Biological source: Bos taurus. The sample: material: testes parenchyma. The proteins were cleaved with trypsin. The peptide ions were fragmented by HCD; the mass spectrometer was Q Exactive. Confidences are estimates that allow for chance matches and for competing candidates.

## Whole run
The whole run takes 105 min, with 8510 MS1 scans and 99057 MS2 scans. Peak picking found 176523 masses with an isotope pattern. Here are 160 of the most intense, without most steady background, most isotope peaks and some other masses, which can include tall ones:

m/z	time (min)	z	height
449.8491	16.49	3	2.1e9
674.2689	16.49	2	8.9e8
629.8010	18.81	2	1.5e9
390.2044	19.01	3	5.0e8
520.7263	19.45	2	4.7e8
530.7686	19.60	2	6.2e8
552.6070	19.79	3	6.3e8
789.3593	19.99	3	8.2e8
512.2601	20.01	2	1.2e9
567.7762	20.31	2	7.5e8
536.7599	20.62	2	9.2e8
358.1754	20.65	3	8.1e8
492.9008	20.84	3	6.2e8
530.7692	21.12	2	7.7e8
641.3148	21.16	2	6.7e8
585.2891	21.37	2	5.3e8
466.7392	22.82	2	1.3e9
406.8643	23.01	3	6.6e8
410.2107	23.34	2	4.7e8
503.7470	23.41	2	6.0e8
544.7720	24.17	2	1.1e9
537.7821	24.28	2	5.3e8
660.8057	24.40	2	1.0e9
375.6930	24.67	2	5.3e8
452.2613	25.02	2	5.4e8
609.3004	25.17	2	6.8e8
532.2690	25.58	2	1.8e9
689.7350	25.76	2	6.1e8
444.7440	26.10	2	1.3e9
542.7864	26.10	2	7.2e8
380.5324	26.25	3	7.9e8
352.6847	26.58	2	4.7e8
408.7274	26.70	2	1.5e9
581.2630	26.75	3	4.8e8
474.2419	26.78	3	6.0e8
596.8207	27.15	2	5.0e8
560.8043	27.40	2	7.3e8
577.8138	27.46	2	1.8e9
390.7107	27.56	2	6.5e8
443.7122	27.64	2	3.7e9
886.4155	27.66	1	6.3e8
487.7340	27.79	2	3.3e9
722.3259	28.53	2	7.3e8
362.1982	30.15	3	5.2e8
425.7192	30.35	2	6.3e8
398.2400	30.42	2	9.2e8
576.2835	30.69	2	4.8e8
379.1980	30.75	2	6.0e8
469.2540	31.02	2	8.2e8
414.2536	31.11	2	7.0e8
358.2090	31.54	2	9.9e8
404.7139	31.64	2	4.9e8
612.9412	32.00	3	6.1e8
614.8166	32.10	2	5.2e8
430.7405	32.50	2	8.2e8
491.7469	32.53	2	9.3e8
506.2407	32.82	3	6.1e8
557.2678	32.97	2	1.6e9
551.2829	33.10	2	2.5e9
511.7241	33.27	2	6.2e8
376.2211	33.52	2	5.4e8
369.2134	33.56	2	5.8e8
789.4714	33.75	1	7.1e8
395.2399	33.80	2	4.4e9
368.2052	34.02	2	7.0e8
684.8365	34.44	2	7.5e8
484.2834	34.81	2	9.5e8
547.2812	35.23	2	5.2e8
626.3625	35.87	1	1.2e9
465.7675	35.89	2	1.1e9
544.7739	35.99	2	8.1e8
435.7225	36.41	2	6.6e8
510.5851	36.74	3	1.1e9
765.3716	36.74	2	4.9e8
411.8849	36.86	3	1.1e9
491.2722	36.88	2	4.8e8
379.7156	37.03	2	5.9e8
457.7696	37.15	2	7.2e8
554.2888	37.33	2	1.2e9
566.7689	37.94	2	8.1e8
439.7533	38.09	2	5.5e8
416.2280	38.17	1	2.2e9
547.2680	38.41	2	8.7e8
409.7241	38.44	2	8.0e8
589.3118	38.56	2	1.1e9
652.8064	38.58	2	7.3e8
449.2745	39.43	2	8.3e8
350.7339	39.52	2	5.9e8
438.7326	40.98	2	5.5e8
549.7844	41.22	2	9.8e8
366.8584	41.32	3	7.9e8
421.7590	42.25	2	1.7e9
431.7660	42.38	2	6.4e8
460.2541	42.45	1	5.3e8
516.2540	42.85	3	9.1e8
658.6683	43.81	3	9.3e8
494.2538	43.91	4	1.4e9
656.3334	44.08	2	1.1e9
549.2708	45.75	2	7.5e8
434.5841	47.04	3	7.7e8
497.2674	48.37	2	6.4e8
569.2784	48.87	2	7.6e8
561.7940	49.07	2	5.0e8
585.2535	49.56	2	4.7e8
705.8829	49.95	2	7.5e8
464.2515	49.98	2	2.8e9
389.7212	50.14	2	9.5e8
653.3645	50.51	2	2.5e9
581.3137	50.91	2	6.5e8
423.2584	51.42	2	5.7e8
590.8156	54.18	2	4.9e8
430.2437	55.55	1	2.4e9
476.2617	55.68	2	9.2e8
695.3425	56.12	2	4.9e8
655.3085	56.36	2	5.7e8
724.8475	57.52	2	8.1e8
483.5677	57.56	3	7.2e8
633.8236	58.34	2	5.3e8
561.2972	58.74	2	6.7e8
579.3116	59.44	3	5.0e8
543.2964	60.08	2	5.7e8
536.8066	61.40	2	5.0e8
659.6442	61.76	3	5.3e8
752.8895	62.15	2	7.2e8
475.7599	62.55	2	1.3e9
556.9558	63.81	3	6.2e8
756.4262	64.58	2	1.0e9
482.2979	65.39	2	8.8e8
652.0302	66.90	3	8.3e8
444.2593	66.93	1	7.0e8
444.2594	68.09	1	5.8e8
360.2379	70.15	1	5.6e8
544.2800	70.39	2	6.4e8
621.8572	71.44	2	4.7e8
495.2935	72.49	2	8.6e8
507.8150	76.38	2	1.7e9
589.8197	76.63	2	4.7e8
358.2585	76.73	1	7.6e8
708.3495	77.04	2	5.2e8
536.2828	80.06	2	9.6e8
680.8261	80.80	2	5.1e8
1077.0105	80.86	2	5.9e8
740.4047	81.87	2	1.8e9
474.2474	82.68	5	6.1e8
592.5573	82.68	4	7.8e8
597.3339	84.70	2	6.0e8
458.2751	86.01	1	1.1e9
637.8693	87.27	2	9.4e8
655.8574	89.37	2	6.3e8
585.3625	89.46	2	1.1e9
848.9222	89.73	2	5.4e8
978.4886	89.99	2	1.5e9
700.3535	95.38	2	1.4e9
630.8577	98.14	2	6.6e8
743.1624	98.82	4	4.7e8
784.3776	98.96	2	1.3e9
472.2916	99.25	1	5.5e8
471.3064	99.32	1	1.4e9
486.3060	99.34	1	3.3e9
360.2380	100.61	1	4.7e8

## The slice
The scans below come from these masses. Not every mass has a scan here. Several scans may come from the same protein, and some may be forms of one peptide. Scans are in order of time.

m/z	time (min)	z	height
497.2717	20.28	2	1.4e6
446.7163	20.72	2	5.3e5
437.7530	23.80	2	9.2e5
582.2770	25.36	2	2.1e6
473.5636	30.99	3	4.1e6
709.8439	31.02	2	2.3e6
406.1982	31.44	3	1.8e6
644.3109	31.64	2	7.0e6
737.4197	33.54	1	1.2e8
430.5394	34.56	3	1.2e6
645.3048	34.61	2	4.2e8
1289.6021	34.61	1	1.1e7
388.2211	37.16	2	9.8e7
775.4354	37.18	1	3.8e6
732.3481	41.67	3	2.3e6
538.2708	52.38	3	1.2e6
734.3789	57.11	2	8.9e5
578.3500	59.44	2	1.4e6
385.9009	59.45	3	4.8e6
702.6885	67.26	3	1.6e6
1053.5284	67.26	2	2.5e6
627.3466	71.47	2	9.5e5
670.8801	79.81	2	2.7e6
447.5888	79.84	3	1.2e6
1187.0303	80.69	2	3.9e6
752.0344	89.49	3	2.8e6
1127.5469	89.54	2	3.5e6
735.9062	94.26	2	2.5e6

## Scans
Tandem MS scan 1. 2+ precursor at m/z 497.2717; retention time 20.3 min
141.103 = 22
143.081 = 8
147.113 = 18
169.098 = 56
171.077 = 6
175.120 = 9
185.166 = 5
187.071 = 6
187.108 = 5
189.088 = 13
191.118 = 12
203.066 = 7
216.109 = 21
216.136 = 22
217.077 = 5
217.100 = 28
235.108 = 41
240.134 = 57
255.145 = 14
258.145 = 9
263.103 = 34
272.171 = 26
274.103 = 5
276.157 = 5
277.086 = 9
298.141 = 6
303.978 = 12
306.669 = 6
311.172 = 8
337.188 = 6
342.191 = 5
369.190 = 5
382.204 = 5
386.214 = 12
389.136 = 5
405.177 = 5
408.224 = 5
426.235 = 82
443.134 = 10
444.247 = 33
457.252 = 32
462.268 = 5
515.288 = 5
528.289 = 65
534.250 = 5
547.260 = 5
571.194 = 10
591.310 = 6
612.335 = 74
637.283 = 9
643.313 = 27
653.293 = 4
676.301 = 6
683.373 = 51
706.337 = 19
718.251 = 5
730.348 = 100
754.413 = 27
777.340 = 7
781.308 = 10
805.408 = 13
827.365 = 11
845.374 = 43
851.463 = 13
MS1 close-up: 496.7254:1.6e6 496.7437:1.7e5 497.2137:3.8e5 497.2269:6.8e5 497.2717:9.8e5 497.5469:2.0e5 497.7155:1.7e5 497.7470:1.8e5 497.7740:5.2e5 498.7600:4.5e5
Call: AAPAAAPPAEK
Confidence in the match: 0.99
Peak annotations: 143.08 (b2) | 147.11 (y1) | 240.13 (b3) | 258.15 (y2-18) | 276.16 (y2) | 298.14 (int(PAE)) | 306.67 (y6^2+) | 311.17 (b4) | 337.19 (int(AAPP)) | 342.19 (y7^2+) | 369.19 (y8-17^2+) | 382.20 (b5) | 408.22 (int(PAAAP)) | 426.24 (y9^2+) | 444.25 (y4) | 612.34 (y6) | 683.37 (y7) | 754.41 (y8) | 851.46 (y9)

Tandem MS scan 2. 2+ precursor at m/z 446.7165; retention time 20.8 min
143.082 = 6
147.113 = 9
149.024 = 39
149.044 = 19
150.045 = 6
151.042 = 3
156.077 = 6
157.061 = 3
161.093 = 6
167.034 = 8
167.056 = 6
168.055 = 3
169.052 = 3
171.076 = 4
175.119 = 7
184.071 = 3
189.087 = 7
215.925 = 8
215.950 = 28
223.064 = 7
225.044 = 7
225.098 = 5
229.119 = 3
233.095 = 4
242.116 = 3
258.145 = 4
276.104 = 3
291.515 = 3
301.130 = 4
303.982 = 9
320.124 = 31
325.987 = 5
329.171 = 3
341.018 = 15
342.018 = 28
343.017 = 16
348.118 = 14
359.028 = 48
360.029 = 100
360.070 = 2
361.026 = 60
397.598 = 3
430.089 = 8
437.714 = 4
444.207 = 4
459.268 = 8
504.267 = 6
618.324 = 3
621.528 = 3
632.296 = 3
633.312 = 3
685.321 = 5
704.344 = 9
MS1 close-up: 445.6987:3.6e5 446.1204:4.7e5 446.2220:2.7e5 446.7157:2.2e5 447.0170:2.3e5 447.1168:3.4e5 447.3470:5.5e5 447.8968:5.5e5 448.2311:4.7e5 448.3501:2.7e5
Call: STAEKDEL
Confidence in the match: 0.90
Peak annotations: 161.09 (a2) | 171.08 (b2-18) | 189.09 (b2) | 242.12 (b3-18) | 437.71 (prec-18^2+) | 504.27 (y4) | 632.30 (b6) | 633.31 (y5) | 704.34 (y6)

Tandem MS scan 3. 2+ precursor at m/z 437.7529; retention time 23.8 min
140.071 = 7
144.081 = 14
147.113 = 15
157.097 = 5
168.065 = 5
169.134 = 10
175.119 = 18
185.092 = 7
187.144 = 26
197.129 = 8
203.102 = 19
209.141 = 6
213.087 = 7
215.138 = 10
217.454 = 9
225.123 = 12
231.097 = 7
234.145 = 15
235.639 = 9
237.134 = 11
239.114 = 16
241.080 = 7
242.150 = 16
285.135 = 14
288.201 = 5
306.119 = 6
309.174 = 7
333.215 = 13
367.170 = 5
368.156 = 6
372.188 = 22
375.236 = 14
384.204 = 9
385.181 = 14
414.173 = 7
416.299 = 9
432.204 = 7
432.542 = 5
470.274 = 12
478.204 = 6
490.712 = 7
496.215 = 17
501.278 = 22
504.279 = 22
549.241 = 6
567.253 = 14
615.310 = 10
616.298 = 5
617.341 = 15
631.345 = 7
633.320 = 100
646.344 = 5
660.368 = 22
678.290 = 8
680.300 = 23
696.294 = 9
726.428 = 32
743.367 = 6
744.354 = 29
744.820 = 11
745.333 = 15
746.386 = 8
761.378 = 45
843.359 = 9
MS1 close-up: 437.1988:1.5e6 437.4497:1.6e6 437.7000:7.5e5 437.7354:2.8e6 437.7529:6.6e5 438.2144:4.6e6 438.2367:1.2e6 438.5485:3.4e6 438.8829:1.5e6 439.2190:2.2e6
Call: TLDEKLR
Confidence in the match: 0.50
Also possible: TLEDRLK, probability 0.05; other, probability 0.45
Peak annotations under the best match: 175.12 (y1) | 187.14 (a2) | 197.13 (b2-18) | 215.14 (b2) | 288.20 (y2) | 416.30 (y3) | 660.37 (y5)
Probable co-eluting peptide: HTEQAEFHVSK, 3+, precursor 438.21. Ions: 147.11 (y1) | 234.15 (y2) | 239.11 (b2) | 333.22 (y3) | 368.16 (b3) | 470.27 (y4) | 496.22 (b4) | 567.25 (b5) | 617.34 (y5) | 696.29 (b6) | 746.39 (y6) | 843.36 (b7)

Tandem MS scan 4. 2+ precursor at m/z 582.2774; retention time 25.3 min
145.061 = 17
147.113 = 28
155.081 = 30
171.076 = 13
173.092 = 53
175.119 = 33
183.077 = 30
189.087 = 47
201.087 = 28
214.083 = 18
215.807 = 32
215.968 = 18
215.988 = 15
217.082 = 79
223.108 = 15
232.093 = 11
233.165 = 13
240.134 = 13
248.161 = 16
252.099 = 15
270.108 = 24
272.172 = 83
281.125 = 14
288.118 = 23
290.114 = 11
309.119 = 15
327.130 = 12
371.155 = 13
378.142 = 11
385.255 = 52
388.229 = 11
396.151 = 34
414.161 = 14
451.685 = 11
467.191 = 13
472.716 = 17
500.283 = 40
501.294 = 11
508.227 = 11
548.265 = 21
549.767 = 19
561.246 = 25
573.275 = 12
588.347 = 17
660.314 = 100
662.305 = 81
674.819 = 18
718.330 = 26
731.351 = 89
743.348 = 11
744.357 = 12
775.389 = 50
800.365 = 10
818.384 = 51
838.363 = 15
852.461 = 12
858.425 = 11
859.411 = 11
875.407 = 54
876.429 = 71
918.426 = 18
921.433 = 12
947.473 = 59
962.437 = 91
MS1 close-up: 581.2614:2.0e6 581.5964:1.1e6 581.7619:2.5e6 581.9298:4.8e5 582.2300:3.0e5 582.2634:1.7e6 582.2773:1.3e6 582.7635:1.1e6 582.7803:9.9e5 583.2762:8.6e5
Call: SEATLNC(+57.02)NVR
Confidence in the match: 0.99
Peak annotations: 175.12 (y1) | 189.09 (a2) | 217.08 (b2) | 270.11 (b3-18) | 288.12 (b3) | 371.16 (b4-18) | 388.23 (y3) | 548.27 (y4) | 573.28 (prec-18^2+) | 662.31 (y5) | 775.39 (y6) | 858.43 (y7-18) | 859.41 (y7-17) | 876.43 (y7) | 947.47 (y8)

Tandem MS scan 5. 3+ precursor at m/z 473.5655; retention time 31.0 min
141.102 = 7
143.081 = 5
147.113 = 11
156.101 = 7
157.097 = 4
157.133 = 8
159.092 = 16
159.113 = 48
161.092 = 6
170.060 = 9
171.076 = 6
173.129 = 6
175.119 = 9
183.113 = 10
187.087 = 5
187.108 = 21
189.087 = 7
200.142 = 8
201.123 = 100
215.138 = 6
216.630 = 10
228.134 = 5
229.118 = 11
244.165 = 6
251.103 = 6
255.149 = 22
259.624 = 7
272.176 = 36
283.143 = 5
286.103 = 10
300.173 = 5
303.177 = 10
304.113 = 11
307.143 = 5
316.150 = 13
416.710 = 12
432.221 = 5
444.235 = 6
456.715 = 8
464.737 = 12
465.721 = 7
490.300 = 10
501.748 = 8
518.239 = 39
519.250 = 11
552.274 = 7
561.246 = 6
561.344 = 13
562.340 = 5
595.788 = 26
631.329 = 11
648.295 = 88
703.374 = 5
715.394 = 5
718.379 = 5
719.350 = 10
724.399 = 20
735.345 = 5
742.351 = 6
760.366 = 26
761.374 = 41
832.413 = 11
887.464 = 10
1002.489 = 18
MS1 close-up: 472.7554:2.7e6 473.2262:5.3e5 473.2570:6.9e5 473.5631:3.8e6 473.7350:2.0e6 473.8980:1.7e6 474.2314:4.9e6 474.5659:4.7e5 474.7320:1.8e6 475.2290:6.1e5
Call: DISTN(+0.98)YYASQKK
Confidence in the match: 0.99
Peak annotations: 147.11 (y1) | 201.12 (a2) | 229.12 (b2) | 286.10 (int(STN(+0.98)-18)) | 304.11 (int(STN(+0.98))) | 316.15 (b3) | 444.24 (y7^2+) | 490.30 (y4) | 501.75 (y8^2+) | 552.27 (y9^2+) | 595.79 (y10^2+) | 724.40 (y6) | 887.46 (y7) | 1002.49 (y8)

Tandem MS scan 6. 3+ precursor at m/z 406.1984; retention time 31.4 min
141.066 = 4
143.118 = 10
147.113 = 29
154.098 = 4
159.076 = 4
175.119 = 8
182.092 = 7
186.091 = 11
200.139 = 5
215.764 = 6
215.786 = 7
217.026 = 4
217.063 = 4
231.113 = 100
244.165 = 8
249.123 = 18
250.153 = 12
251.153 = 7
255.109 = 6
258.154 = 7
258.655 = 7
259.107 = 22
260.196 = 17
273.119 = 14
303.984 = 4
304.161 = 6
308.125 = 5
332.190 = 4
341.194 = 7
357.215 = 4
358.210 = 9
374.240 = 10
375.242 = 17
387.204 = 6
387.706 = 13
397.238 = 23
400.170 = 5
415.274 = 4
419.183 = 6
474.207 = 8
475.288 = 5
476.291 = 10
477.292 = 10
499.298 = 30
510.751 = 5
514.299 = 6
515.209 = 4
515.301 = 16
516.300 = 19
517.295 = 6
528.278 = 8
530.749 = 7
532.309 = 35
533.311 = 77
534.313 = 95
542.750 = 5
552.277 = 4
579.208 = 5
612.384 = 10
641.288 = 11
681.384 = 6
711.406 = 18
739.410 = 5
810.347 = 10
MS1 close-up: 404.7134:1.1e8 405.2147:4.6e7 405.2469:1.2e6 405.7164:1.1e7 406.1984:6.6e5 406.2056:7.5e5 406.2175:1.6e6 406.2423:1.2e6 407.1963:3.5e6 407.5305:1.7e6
Call: GVLHC(+57.02)AMETAK
Confidence in the match: 0.90
Peak annotations: 147.11 (y1) | 200.14 (y2-18) | 474.21 (y8^2+) | 530.75 (y9^2+) | 810.35 (y7)

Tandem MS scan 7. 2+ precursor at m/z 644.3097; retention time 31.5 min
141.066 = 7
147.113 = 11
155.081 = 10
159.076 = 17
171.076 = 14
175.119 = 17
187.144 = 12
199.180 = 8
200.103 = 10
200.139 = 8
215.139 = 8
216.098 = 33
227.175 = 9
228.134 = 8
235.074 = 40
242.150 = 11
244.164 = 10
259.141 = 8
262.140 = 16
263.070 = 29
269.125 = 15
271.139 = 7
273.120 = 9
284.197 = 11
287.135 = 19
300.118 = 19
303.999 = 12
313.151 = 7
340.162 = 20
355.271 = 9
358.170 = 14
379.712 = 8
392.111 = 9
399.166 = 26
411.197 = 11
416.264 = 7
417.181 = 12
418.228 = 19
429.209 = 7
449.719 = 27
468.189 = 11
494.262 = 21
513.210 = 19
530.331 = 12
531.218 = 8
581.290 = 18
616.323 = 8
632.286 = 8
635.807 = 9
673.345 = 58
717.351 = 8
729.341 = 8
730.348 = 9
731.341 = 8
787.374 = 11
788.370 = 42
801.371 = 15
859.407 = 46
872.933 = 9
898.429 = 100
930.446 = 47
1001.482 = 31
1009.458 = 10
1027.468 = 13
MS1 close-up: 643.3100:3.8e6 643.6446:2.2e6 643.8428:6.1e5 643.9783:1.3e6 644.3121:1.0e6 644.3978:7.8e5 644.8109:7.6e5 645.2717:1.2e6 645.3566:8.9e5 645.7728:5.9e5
Call: SAGAAAADGPC(+57.02)ALR
Confidence in the match: 0.99
Peak annotations: 141.07 (b2-18) | 159.08 (b2) | 175.12 (y1) | 200.10 (int(AGA)) | 216.10 (b3) | 259.14 (a4) | 269.13 (b4-18) | 271.14 (int(AGAA)) | 287.14 (b4) | 340.16 (b5-18) | 358.17 (b5) | 411.20 (b6-18) | 429.21 (b6) | 616.32 (y5) | 673.35 (y6) | 788.37 (y7) | 859.41 (y8) | 930.45 (y9) | 1001.48 (y10)

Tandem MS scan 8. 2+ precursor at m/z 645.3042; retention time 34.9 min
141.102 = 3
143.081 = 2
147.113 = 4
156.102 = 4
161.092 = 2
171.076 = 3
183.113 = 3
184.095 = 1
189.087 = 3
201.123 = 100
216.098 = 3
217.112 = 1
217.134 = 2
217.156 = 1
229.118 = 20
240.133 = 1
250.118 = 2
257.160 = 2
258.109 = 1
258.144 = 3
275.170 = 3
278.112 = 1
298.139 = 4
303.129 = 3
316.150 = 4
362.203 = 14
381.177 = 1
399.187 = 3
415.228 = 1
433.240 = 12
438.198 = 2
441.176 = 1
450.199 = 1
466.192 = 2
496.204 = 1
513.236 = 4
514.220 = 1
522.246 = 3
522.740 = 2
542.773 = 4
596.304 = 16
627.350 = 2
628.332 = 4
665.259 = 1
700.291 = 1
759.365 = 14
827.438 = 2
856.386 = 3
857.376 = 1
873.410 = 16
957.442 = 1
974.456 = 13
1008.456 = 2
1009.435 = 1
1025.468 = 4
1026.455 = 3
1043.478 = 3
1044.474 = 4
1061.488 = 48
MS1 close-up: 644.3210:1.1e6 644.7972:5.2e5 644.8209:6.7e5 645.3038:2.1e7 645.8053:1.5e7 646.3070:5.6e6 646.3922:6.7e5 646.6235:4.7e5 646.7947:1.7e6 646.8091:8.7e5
Compared with scan 5, this peptide measures about 129.08 Da lighter. Recurring here: scan 5's b2, b3 and y1. Moved by the same mass: that scan's y8 to 873.41 (y7 here).
Call: DISTNYYASQK
Confidence in the match: 0.99
Peak annotations: 147.11 (y1) | 161.09 (int(ST-28)) | 171.08 (int(ST-18)) | 189.09 (int(ST)) | 201.12 (a2) | 216.10 (int(TN)) | 229.12 (b2) | 250.12 (int(NY-28)) | 257.16 (y2-18) | 258.14 (y2-17) | 275.17 (y2) | 278.11 (int(NY)) | 298.14 (b3-18) | 303.13 (int(STN)) | 316.15 (b3) | 362.20 (y3) | 399.19 (b4-18) | 415.23 (y4-18) | 433.24 (y4) | 441.18 (int(NYY)) | 450.20 (int(YASQ)) | 466.19 (int(STNY)) | 522.25 (y9-18^2+) | 522.74 (y9-17^2+) | 596.30 (y5) | 759.37 (y6) | 856.39 (y7-17) | 873.41 (y7) | 974.46 (y8) | 1043.48 (y9-18) | 1044.47 (y9-18 iso1) | 1061.49 (y9)

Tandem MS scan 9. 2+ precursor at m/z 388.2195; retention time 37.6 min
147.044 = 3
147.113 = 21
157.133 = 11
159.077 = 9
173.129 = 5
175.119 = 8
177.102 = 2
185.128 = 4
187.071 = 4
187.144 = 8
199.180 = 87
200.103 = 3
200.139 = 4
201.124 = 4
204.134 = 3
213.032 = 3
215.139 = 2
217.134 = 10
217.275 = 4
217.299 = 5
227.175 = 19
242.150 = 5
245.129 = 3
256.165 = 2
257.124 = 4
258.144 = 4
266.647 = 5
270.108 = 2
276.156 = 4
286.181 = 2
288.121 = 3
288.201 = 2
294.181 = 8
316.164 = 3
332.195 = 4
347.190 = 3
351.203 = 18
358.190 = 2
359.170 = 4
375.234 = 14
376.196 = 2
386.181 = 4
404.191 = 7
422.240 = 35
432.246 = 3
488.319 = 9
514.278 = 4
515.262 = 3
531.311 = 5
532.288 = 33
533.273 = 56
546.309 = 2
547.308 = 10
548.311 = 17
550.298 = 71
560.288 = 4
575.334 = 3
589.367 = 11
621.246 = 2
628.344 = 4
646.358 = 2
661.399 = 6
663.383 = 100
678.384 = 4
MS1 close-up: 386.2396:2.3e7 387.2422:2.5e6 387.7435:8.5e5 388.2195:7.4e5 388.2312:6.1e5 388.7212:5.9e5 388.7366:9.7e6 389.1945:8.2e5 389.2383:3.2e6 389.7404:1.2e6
Call: DATLSLR
Confidence in the match: 0.90
Peak annotations: 159.08 (a2) | 175.12 (y1) | 187.07 (b2) | 270.11 (b3-18) | 286.18 (y5-18^2+) | 288.12 (b3) | 288.20 (y2) | 375.23 (y3) | 488.32 (y4) | 589.37 (y5)
Probable co-eluting peptide: ILQAGFK, 2+, precursor 388.74. Ions: 147.11 (y1) | 227.18 (b2) | 294.18 (y2) | 351.20 (y3) | 422.24 (y4) | 550.30 (y5) | 663.38 (y6)

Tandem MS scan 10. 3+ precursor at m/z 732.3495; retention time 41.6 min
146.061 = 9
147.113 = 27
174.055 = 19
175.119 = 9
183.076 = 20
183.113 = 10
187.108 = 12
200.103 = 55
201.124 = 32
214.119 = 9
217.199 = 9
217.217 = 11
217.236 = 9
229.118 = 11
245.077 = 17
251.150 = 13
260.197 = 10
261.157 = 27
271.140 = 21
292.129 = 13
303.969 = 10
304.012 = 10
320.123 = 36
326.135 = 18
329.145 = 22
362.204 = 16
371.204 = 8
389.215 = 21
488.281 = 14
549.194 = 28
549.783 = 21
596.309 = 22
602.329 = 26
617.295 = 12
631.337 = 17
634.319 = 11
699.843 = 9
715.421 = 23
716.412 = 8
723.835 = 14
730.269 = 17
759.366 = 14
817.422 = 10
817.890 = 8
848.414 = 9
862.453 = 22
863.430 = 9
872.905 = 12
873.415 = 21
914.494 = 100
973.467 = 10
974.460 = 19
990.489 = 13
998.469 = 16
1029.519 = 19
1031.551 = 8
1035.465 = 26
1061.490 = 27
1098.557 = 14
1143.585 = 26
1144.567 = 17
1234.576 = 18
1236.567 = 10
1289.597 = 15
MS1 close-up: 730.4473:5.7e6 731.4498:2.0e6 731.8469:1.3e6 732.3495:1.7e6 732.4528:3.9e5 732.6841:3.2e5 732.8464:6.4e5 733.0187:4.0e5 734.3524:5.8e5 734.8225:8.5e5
Relative to scan 8, this peptide measures about 905.43 Da heavier. Shared peaks include that scan's y1, y3, y5, y6, y7, y8 and y9.
Call: AQAYQTGK(+58.01)DISTNYYASQK
Confidence in the match: 0.65
Also possible: other, probability 0.35
Peak annotations: 147.11 (y1) | 183.08 (b2-17) | 200.10 (b2) | 271.14 (b3) | 362.20 (y3) | 596.31 (y5) | 759.37 (y6) | 872.91 (b15-18^2+) | 873.42 (y7) | 974.46 (y8) | 998.47 (y17^2+) | 1061.49 (y9) | 1289.60 (y11)

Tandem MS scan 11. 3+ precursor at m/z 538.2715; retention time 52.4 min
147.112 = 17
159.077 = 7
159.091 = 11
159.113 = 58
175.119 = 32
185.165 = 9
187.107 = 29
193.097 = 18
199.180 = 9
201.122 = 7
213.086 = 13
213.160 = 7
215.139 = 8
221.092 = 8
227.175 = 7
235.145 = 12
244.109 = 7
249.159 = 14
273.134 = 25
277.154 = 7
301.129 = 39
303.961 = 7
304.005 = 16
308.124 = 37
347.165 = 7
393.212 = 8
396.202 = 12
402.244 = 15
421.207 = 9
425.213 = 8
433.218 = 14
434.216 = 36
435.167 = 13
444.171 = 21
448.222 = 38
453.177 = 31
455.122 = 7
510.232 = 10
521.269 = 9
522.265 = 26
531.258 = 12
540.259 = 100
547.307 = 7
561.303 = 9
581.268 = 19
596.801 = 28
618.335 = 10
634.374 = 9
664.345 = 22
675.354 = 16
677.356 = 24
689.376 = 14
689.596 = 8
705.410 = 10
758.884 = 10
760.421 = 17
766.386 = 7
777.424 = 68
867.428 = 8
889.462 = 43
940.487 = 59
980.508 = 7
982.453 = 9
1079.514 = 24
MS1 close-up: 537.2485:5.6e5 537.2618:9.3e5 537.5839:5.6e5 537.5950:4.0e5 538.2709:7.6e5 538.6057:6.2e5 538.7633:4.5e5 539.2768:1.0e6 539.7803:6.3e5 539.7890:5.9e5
Call: SGYLLPDTK(+57.02)AYGDR
Confidence in the match: 0.90
Peak annotations: 175.12 (y1) | 308.12 (b3) | 347.17 (y3) | 393.21 (a4) | 421.21 (b4) | 425.21 (y7-18^2+) | 434.22 (y7^2+) | 510.23 (y4) | 521.27 (int(TK(+57.02)AY)) | 531.26 (y9-18^2+) | 540.26 (y9^2+) | 581.27 (y5) | 596.80 (y10^2+) | 766.39 (y6) | 867.43 (y7) | 982.45 (y8) | 1079.51 (y9)

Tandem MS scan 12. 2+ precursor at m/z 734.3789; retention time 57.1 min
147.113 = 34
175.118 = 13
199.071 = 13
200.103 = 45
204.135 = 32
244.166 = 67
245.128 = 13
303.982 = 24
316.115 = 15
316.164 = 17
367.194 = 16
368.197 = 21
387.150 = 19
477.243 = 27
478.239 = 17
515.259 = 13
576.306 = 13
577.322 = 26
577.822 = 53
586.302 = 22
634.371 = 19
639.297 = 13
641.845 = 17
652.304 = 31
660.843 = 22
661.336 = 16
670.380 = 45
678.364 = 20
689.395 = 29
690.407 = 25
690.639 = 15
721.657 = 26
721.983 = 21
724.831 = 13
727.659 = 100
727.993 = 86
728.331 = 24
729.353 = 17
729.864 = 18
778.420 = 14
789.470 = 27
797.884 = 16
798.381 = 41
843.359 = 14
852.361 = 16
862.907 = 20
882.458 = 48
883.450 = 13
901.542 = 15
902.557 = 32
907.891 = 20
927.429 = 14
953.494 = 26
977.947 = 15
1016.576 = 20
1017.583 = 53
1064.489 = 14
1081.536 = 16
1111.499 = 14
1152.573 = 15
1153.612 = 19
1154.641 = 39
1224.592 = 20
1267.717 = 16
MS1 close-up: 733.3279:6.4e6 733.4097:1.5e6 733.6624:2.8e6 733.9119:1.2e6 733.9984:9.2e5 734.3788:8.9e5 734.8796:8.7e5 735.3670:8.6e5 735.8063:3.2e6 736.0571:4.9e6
Call: FPAAQAPDPSEIPK
Confidence in the match: 0.99
Peak annotations: 147.11 (y1) | 244.17 (y2) | 245.13 (b2) | 316.16 (b3) | 477.24 (y9^2+) | 515.26 (b5) | 586.30 (b6) | 639.30 (int(PDPSEI)) | 660.84 (y13^2+) | 670.38 (y6) | 798.38 (b8) | 882.46 (y8) | 953.49 (y9) | 1081.54 (y10) | 1111.50 (b11) | 1152.57 (y11) | 1224.59 (b12)

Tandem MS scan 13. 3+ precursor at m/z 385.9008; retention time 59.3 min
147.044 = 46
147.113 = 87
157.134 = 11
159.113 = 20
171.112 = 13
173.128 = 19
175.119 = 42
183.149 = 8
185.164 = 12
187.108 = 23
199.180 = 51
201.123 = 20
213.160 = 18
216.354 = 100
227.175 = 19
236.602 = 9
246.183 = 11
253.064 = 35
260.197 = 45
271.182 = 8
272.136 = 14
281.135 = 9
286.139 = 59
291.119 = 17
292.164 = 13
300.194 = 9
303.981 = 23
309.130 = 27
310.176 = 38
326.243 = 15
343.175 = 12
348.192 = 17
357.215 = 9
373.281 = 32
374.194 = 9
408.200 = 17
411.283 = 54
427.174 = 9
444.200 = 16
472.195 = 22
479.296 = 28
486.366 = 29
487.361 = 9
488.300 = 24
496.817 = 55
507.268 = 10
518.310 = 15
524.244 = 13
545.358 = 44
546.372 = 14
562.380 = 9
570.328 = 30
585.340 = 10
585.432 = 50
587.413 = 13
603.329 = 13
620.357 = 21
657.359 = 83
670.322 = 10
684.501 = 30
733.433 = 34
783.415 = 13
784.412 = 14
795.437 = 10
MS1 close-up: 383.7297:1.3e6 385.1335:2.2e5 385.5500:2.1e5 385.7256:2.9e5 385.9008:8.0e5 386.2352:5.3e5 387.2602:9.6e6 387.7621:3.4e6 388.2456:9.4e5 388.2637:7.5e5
Call: YGNHVVLLLK
Confidence in the match: 0.99
Peak annotations: 147.11 (y1) | 236.60 (b4^2+) | 260.20 (y2) | 309.13 (int(GNH)) | 326.24 (int(VLL)) | 373.28 (y3) | 408.20 (int(GNHV)) | 411.28 (y7^2+) | 444.20 (a4) | 472.20 (b4) | 486.37 (y4) | 488.30 (y9-17^2+) | 496.82 (y9^2+) | 585.43 (y5) | 684.50 (y6) | 783.42 (b7)

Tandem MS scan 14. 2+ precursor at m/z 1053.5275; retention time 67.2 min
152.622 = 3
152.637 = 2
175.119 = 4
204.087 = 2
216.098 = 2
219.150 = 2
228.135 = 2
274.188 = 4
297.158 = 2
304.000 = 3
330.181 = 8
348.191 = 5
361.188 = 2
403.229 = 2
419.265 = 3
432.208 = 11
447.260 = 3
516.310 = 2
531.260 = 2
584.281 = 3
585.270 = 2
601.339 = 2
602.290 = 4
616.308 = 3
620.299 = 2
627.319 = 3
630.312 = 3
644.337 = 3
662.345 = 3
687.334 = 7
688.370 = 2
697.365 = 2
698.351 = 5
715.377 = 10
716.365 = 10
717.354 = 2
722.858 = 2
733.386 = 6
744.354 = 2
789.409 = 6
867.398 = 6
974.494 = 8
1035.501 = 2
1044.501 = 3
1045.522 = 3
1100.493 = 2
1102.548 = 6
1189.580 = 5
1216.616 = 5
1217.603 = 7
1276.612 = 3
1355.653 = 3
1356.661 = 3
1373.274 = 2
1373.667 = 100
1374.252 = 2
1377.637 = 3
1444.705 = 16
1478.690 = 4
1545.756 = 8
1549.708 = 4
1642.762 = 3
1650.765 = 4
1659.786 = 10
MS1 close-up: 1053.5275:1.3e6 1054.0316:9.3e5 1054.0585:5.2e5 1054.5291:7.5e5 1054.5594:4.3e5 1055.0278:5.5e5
Call: LSFVNTAPSSGAGQGSELEVR
Confidence in the match: 0.99
Peak annotations: 175.12 (y1) | 216.10 (int(NT)) | 274.19 (y2) | 330.18 (b3-18) | 348.19 (b3) | 361.19 (int(FVN)) | 403.23 (y3) | 419.27 (a4) | 447.26 (b4) | 516.31 (y4) | 644.34 (b6-18) | 662.35 (b6) | 687.33 (y14^2+) | 715.38 (b7-18) | 716.37 (b7-17) | 722.86 (y15^2+) | 733.39 (b7) | 789.41 (y7) | 974.49 (y9) | 1045.52 (y10) | 1102.55 (y11) | 1189.58 (b13) | 1276.61 (y13) | 1355.65 (y14-18) | 1356.66 (b15-18) | 1373.67 (y14) | 1444.71 (y15) | 1545.76 (y16) | 1642.76 (y17-17) | 1659.79 (y17)

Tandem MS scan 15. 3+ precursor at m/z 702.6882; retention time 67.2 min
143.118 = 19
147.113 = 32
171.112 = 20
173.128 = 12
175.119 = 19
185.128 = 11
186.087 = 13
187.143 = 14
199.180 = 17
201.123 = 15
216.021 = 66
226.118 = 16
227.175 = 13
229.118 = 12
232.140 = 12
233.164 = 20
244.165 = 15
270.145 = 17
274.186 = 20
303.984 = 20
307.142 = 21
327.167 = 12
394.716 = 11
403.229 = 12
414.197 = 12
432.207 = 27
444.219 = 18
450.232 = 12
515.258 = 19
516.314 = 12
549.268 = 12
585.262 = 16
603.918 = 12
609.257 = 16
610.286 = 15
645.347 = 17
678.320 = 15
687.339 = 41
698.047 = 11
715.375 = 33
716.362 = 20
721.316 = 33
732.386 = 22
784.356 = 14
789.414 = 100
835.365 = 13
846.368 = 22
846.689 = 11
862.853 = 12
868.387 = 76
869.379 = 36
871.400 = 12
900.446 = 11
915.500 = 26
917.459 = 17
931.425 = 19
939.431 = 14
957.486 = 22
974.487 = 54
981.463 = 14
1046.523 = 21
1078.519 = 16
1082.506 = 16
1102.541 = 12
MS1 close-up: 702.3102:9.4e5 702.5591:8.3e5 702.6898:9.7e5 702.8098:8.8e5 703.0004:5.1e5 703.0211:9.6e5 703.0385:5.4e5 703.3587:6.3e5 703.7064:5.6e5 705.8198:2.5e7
Same neutral mass as scan 14, at another charge and at about the same time. Recurring here: that scan's y1, y2, y3, y4, y7, y9, y11 and y14^2+.
Call: LSFVNTAPSSGAGQGSELEVR
Confidence in the match: 0.99
Peak annotations: 173.13 (a2) | 175.12 (y1) | 186.09 (int(GAG)) | 201.12 (b2) | 270.15 (int(TAP)) | 274.19 (y2) | 403.23 (y3) | 450.23 (y8-18^2+) | 516.31 (y4) | 645.35 (y5) | 678.32 (y14-18^2+) | 687.34 (y14^2+) | 715.38 (b7-18) | 716.36 (b7-17) | 732.39 (y6) | 789.41 (y7) | 900.45 (b9-17) | 917.46 (b9) | 974.49 (y9) | 1102.54 (y11)

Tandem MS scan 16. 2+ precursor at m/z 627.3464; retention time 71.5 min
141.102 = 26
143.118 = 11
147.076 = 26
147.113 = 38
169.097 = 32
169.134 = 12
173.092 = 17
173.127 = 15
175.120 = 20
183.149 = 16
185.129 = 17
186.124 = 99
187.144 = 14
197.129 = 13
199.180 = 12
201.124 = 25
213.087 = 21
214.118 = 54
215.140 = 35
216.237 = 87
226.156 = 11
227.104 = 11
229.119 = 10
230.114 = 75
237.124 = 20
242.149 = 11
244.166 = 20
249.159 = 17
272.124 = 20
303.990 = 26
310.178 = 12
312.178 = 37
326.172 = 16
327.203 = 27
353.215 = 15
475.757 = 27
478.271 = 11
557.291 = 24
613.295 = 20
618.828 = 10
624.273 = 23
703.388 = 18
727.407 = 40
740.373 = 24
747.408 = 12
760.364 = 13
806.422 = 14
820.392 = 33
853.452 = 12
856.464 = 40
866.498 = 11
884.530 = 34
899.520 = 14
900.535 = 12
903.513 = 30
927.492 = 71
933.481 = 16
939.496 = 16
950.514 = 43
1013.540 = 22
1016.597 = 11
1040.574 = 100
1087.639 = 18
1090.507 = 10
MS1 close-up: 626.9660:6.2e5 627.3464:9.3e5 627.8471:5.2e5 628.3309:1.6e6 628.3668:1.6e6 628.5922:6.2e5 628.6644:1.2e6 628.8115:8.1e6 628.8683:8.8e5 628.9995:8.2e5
Call: NVLAEVRDPLQ
Confidence in the match: 0.99
Peak annotations: 147.08 (y1) | 186.12 (a2) | 214.12 (b2) | 242.15 (y2-18) | 310.18 (b3-17) | 326.17 (int(DPL)) | 327.20 (b3) | 618.83 (prec-17^2+) | 727.41 (y6) | 927.49 (y8) | 1040.57 (y9)

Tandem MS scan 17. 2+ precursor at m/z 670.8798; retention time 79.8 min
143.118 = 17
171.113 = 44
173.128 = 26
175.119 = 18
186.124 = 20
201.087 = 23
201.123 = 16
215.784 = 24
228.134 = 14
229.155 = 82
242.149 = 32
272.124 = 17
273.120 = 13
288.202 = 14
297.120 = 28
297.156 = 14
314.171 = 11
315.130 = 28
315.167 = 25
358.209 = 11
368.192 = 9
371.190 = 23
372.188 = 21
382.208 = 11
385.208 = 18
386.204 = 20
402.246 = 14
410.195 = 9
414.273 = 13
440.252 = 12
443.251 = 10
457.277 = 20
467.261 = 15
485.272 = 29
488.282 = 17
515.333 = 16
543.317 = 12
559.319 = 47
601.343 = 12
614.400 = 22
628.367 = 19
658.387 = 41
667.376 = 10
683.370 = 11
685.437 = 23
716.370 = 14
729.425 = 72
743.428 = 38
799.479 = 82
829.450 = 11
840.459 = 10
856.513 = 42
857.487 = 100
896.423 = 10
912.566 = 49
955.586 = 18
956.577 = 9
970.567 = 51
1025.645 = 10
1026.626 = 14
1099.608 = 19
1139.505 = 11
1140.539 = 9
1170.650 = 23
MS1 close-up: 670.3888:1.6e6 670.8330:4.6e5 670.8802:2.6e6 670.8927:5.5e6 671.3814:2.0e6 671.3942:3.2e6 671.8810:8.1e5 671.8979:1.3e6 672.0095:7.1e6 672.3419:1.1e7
Call: VAAELQAVAAELR
Confidence in the match: 0.99
Peak annotations: 143.12 (a2) | 171.11 (b2) | 175.12 (y1) | 242.15 (b3) | 272.12 (int(AAE)) | 288.20 (y2) | 314.17 (int(AEL)) | 371.19 (b4) | 385.21 (int(AAEL)) | 488.28 (y4) | 559.32 (y5) | 658.39 (y6) | 683.37 (b7) | 729.43 (y7) | 840.46 (y8-17) | 857.49 (y8) | 970.57 (y9) | 1099.61 (y10) | 1170.65 (y11)
Probable co-eluting peptide: LGGSAVISLEGKPL, 2+, precursor 670.89. Ions: 228.13 (b3) | 229.16 (y2) | 315.17 (b4) | 386.20 (b5) | 414.27 (y4) | 485.27 (b6) | 543.32 (y5) | 743.43 (y7) | 856.51 (y8) | 955.59 (y9)

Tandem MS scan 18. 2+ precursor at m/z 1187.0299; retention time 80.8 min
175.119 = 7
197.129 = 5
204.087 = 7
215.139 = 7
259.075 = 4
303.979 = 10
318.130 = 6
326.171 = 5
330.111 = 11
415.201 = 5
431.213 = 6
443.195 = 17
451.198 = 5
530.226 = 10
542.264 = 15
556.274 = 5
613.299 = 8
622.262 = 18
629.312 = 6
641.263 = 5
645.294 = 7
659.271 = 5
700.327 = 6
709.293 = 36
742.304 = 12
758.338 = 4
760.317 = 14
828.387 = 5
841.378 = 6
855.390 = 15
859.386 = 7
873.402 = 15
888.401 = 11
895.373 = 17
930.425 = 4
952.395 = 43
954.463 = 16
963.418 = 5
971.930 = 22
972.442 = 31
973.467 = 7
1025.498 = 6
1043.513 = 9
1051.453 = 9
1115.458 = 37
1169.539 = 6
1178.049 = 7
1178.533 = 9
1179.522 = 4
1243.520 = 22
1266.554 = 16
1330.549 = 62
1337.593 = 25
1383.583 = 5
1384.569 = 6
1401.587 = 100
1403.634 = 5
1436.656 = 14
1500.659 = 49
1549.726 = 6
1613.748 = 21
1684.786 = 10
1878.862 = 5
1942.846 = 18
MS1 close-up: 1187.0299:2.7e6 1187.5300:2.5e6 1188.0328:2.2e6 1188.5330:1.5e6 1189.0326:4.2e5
Call: not identified

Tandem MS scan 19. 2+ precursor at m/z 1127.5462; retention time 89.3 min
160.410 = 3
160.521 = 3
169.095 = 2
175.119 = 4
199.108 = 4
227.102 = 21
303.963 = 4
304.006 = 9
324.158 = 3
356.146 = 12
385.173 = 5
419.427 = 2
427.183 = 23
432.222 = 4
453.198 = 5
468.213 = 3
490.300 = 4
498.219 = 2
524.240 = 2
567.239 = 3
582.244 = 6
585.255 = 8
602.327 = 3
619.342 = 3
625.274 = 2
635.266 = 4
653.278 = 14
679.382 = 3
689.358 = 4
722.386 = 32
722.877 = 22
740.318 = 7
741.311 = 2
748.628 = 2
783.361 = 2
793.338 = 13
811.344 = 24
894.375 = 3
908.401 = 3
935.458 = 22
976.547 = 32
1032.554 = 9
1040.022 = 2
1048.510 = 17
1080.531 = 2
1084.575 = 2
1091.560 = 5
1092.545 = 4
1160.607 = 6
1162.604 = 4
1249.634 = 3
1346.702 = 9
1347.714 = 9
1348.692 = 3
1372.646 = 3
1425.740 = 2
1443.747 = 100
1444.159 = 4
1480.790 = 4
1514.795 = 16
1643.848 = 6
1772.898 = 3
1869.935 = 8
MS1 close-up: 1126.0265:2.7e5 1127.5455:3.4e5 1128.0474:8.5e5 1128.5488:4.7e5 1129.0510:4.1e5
Call: ASPEPEEAPPSADPFLETLTR
Confidence in the match: 0.99
Peak annotations: 175.12 (y1) | 199.11 (int(PE-28)) | 227.10 (int(PE)) | 324.16 (int(PEP)) | 356.15 (int(EPE)) | 385.17 (b4) | 427.18 (int(PEEA)) | 453.20 (int(PEPE)) | 468.21 (int(PPSAD)) | 490.30 (y4) | 582.24 (int(PEPEE)) | 619.34 (y5) | 653.28 (int(PEPEEA)) | 722.39 (y13^2+) | 740.32 (b7) | 793.34 (b8-18) | 811.34 (b8) | 908.40 (b9) | 935.46 (y17^2+) | 976.55 (y8) | 1048.51 (y19^2+) | 1091.56 (y9) | 1162.60 (y10) | 1249.63 (y11) | 1346.70 (y12) | 1347.71 (y12 iso1) | 1425.74 (y13-18) | 1443.75 (y13) | 1514.80 (y14) | 1643.85 (y15) | 1772.90 (y16) | 1869.94 (y17)

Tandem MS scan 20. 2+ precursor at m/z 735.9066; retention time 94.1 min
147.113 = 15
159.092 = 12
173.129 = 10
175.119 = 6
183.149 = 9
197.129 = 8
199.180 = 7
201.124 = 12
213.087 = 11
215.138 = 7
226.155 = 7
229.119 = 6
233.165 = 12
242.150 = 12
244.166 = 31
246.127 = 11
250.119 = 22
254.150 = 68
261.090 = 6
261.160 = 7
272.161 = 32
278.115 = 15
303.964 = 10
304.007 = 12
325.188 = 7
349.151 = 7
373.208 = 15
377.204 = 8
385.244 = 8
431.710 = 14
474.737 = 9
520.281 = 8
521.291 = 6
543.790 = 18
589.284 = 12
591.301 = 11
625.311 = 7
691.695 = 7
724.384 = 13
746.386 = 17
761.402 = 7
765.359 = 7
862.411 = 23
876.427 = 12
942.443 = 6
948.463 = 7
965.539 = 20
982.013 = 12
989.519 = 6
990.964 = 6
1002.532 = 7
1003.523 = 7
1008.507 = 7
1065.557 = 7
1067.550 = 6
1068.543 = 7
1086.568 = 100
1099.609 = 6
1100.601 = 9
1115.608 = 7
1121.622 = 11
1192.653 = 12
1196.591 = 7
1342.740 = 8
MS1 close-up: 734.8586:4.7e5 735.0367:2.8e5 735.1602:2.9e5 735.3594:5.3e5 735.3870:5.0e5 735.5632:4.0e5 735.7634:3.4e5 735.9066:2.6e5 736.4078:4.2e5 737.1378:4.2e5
Call: GTLLPLDAVDLTDK
Confidence in the match: 0.99
Peak annotations: 147.11 (y1) | 244.17 (a3) | 254.15 (b3-18) | 272.16 (b3) | 385.24 (b4) | 543.79 (y10^2+) | 591.30 (y5) | 761.40 (y7) | 876.43 (y8) | 989.52 (y9) | 1086.57 (y10)

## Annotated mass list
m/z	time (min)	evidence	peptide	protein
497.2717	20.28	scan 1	AAPAAAPPAEK	H1-2
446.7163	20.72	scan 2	STAEKDEL	HSP90B1
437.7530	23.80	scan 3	TLDEKLR (only a guess)	-
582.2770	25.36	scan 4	SEATLNC(+57.02)NVR	NECTIN2
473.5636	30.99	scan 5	DISTN(+0.98)YYASQKK	HSP90B1
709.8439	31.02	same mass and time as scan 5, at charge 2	DISTN(+0.98)YYASQKK	HSP90B1
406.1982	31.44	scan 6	GVLHC(+57.02)AMETAK	SLC25A10
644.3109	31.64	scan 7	SAGAAAADGPC(+57.02)ALR	AMH
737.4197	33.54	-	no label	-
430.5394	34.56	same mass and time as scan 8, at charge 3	DISTNYYASQK	HSP90B1
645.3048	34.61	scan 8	DISTNYYASQK	HSP90B1
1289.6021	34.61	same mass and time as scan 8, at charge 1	DISTNYYASQK	HSP90B1
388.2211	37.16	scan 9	DATLSLR	NECTIN2
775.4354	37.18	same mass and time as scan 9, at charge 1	DATLSLR	NECTIN2
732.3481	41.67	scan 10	AQAYQTGK(+58.01)DISTNYYASQK (uncertain)	HSP90B1, if the peptide is right
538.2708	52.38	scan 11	SGYLLPDTK(+57.02)AYGDR	HSP90B1
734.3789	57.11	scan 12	FPAAQAPDPSEIPK	ABLIM1
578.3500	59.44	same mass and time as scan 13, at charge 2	YGNHVVLLLK	AMH
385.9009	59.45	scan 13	YGNHVVLLLK	AMH
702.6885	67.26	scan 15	LSFVNTAPSSGAGQGSELEVR	NECTIN2
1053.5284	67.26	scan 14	LSFVNTAPSSGAGQGSELEVR	NECTIN2
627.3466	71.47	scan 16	NVLAEVRDPLQ	PYCARD
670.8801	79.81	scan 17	VAAELQAVAAELR	AMH
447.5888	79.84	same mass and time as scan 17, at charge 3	VAAELQAVAAELR	AMH
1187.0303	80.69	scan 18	no label	-
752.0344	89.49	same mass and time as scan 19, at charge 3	ASPEPEEAPPSADPFLETLTR	AMH
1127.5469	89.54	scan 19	ASPEPEEAPPSADPFLETLTR	AMH
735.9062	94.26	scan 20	GTLLPLDAVDLTDK	PYCARD

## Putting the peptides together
- Scans 2, 5, 8 and 11: 4 peptides of Endoplasmin (HSP90B1, Q95M18). These scans cover residues 672-683, 725-738 and 797-804 of its 804 residues. Scan 10 may belong here too.
- Scans 4, 9, 14 and 15: 3 peptides of Nectin cell adhesion molecule 2 (NECTIN2, A0A3Q1MRJ9). These scans cover residues 104-131 and 280-289 of its 539 residues.
- Scans 7, 13, 17 and 19: 4 peptides of Muellerian-inhibiting factor (AMH, P03972). These scans cover residues 291-311, 394-406, 467-480 and 518-527 of its 575 residues.
- Scans 16 and 20: 2 peptides of Apoptosis-associated speck-like protein containing a CARD (PYCARD, Q8HXK9). These scans cover residues 42-55 and 95-105 of its 195 residues.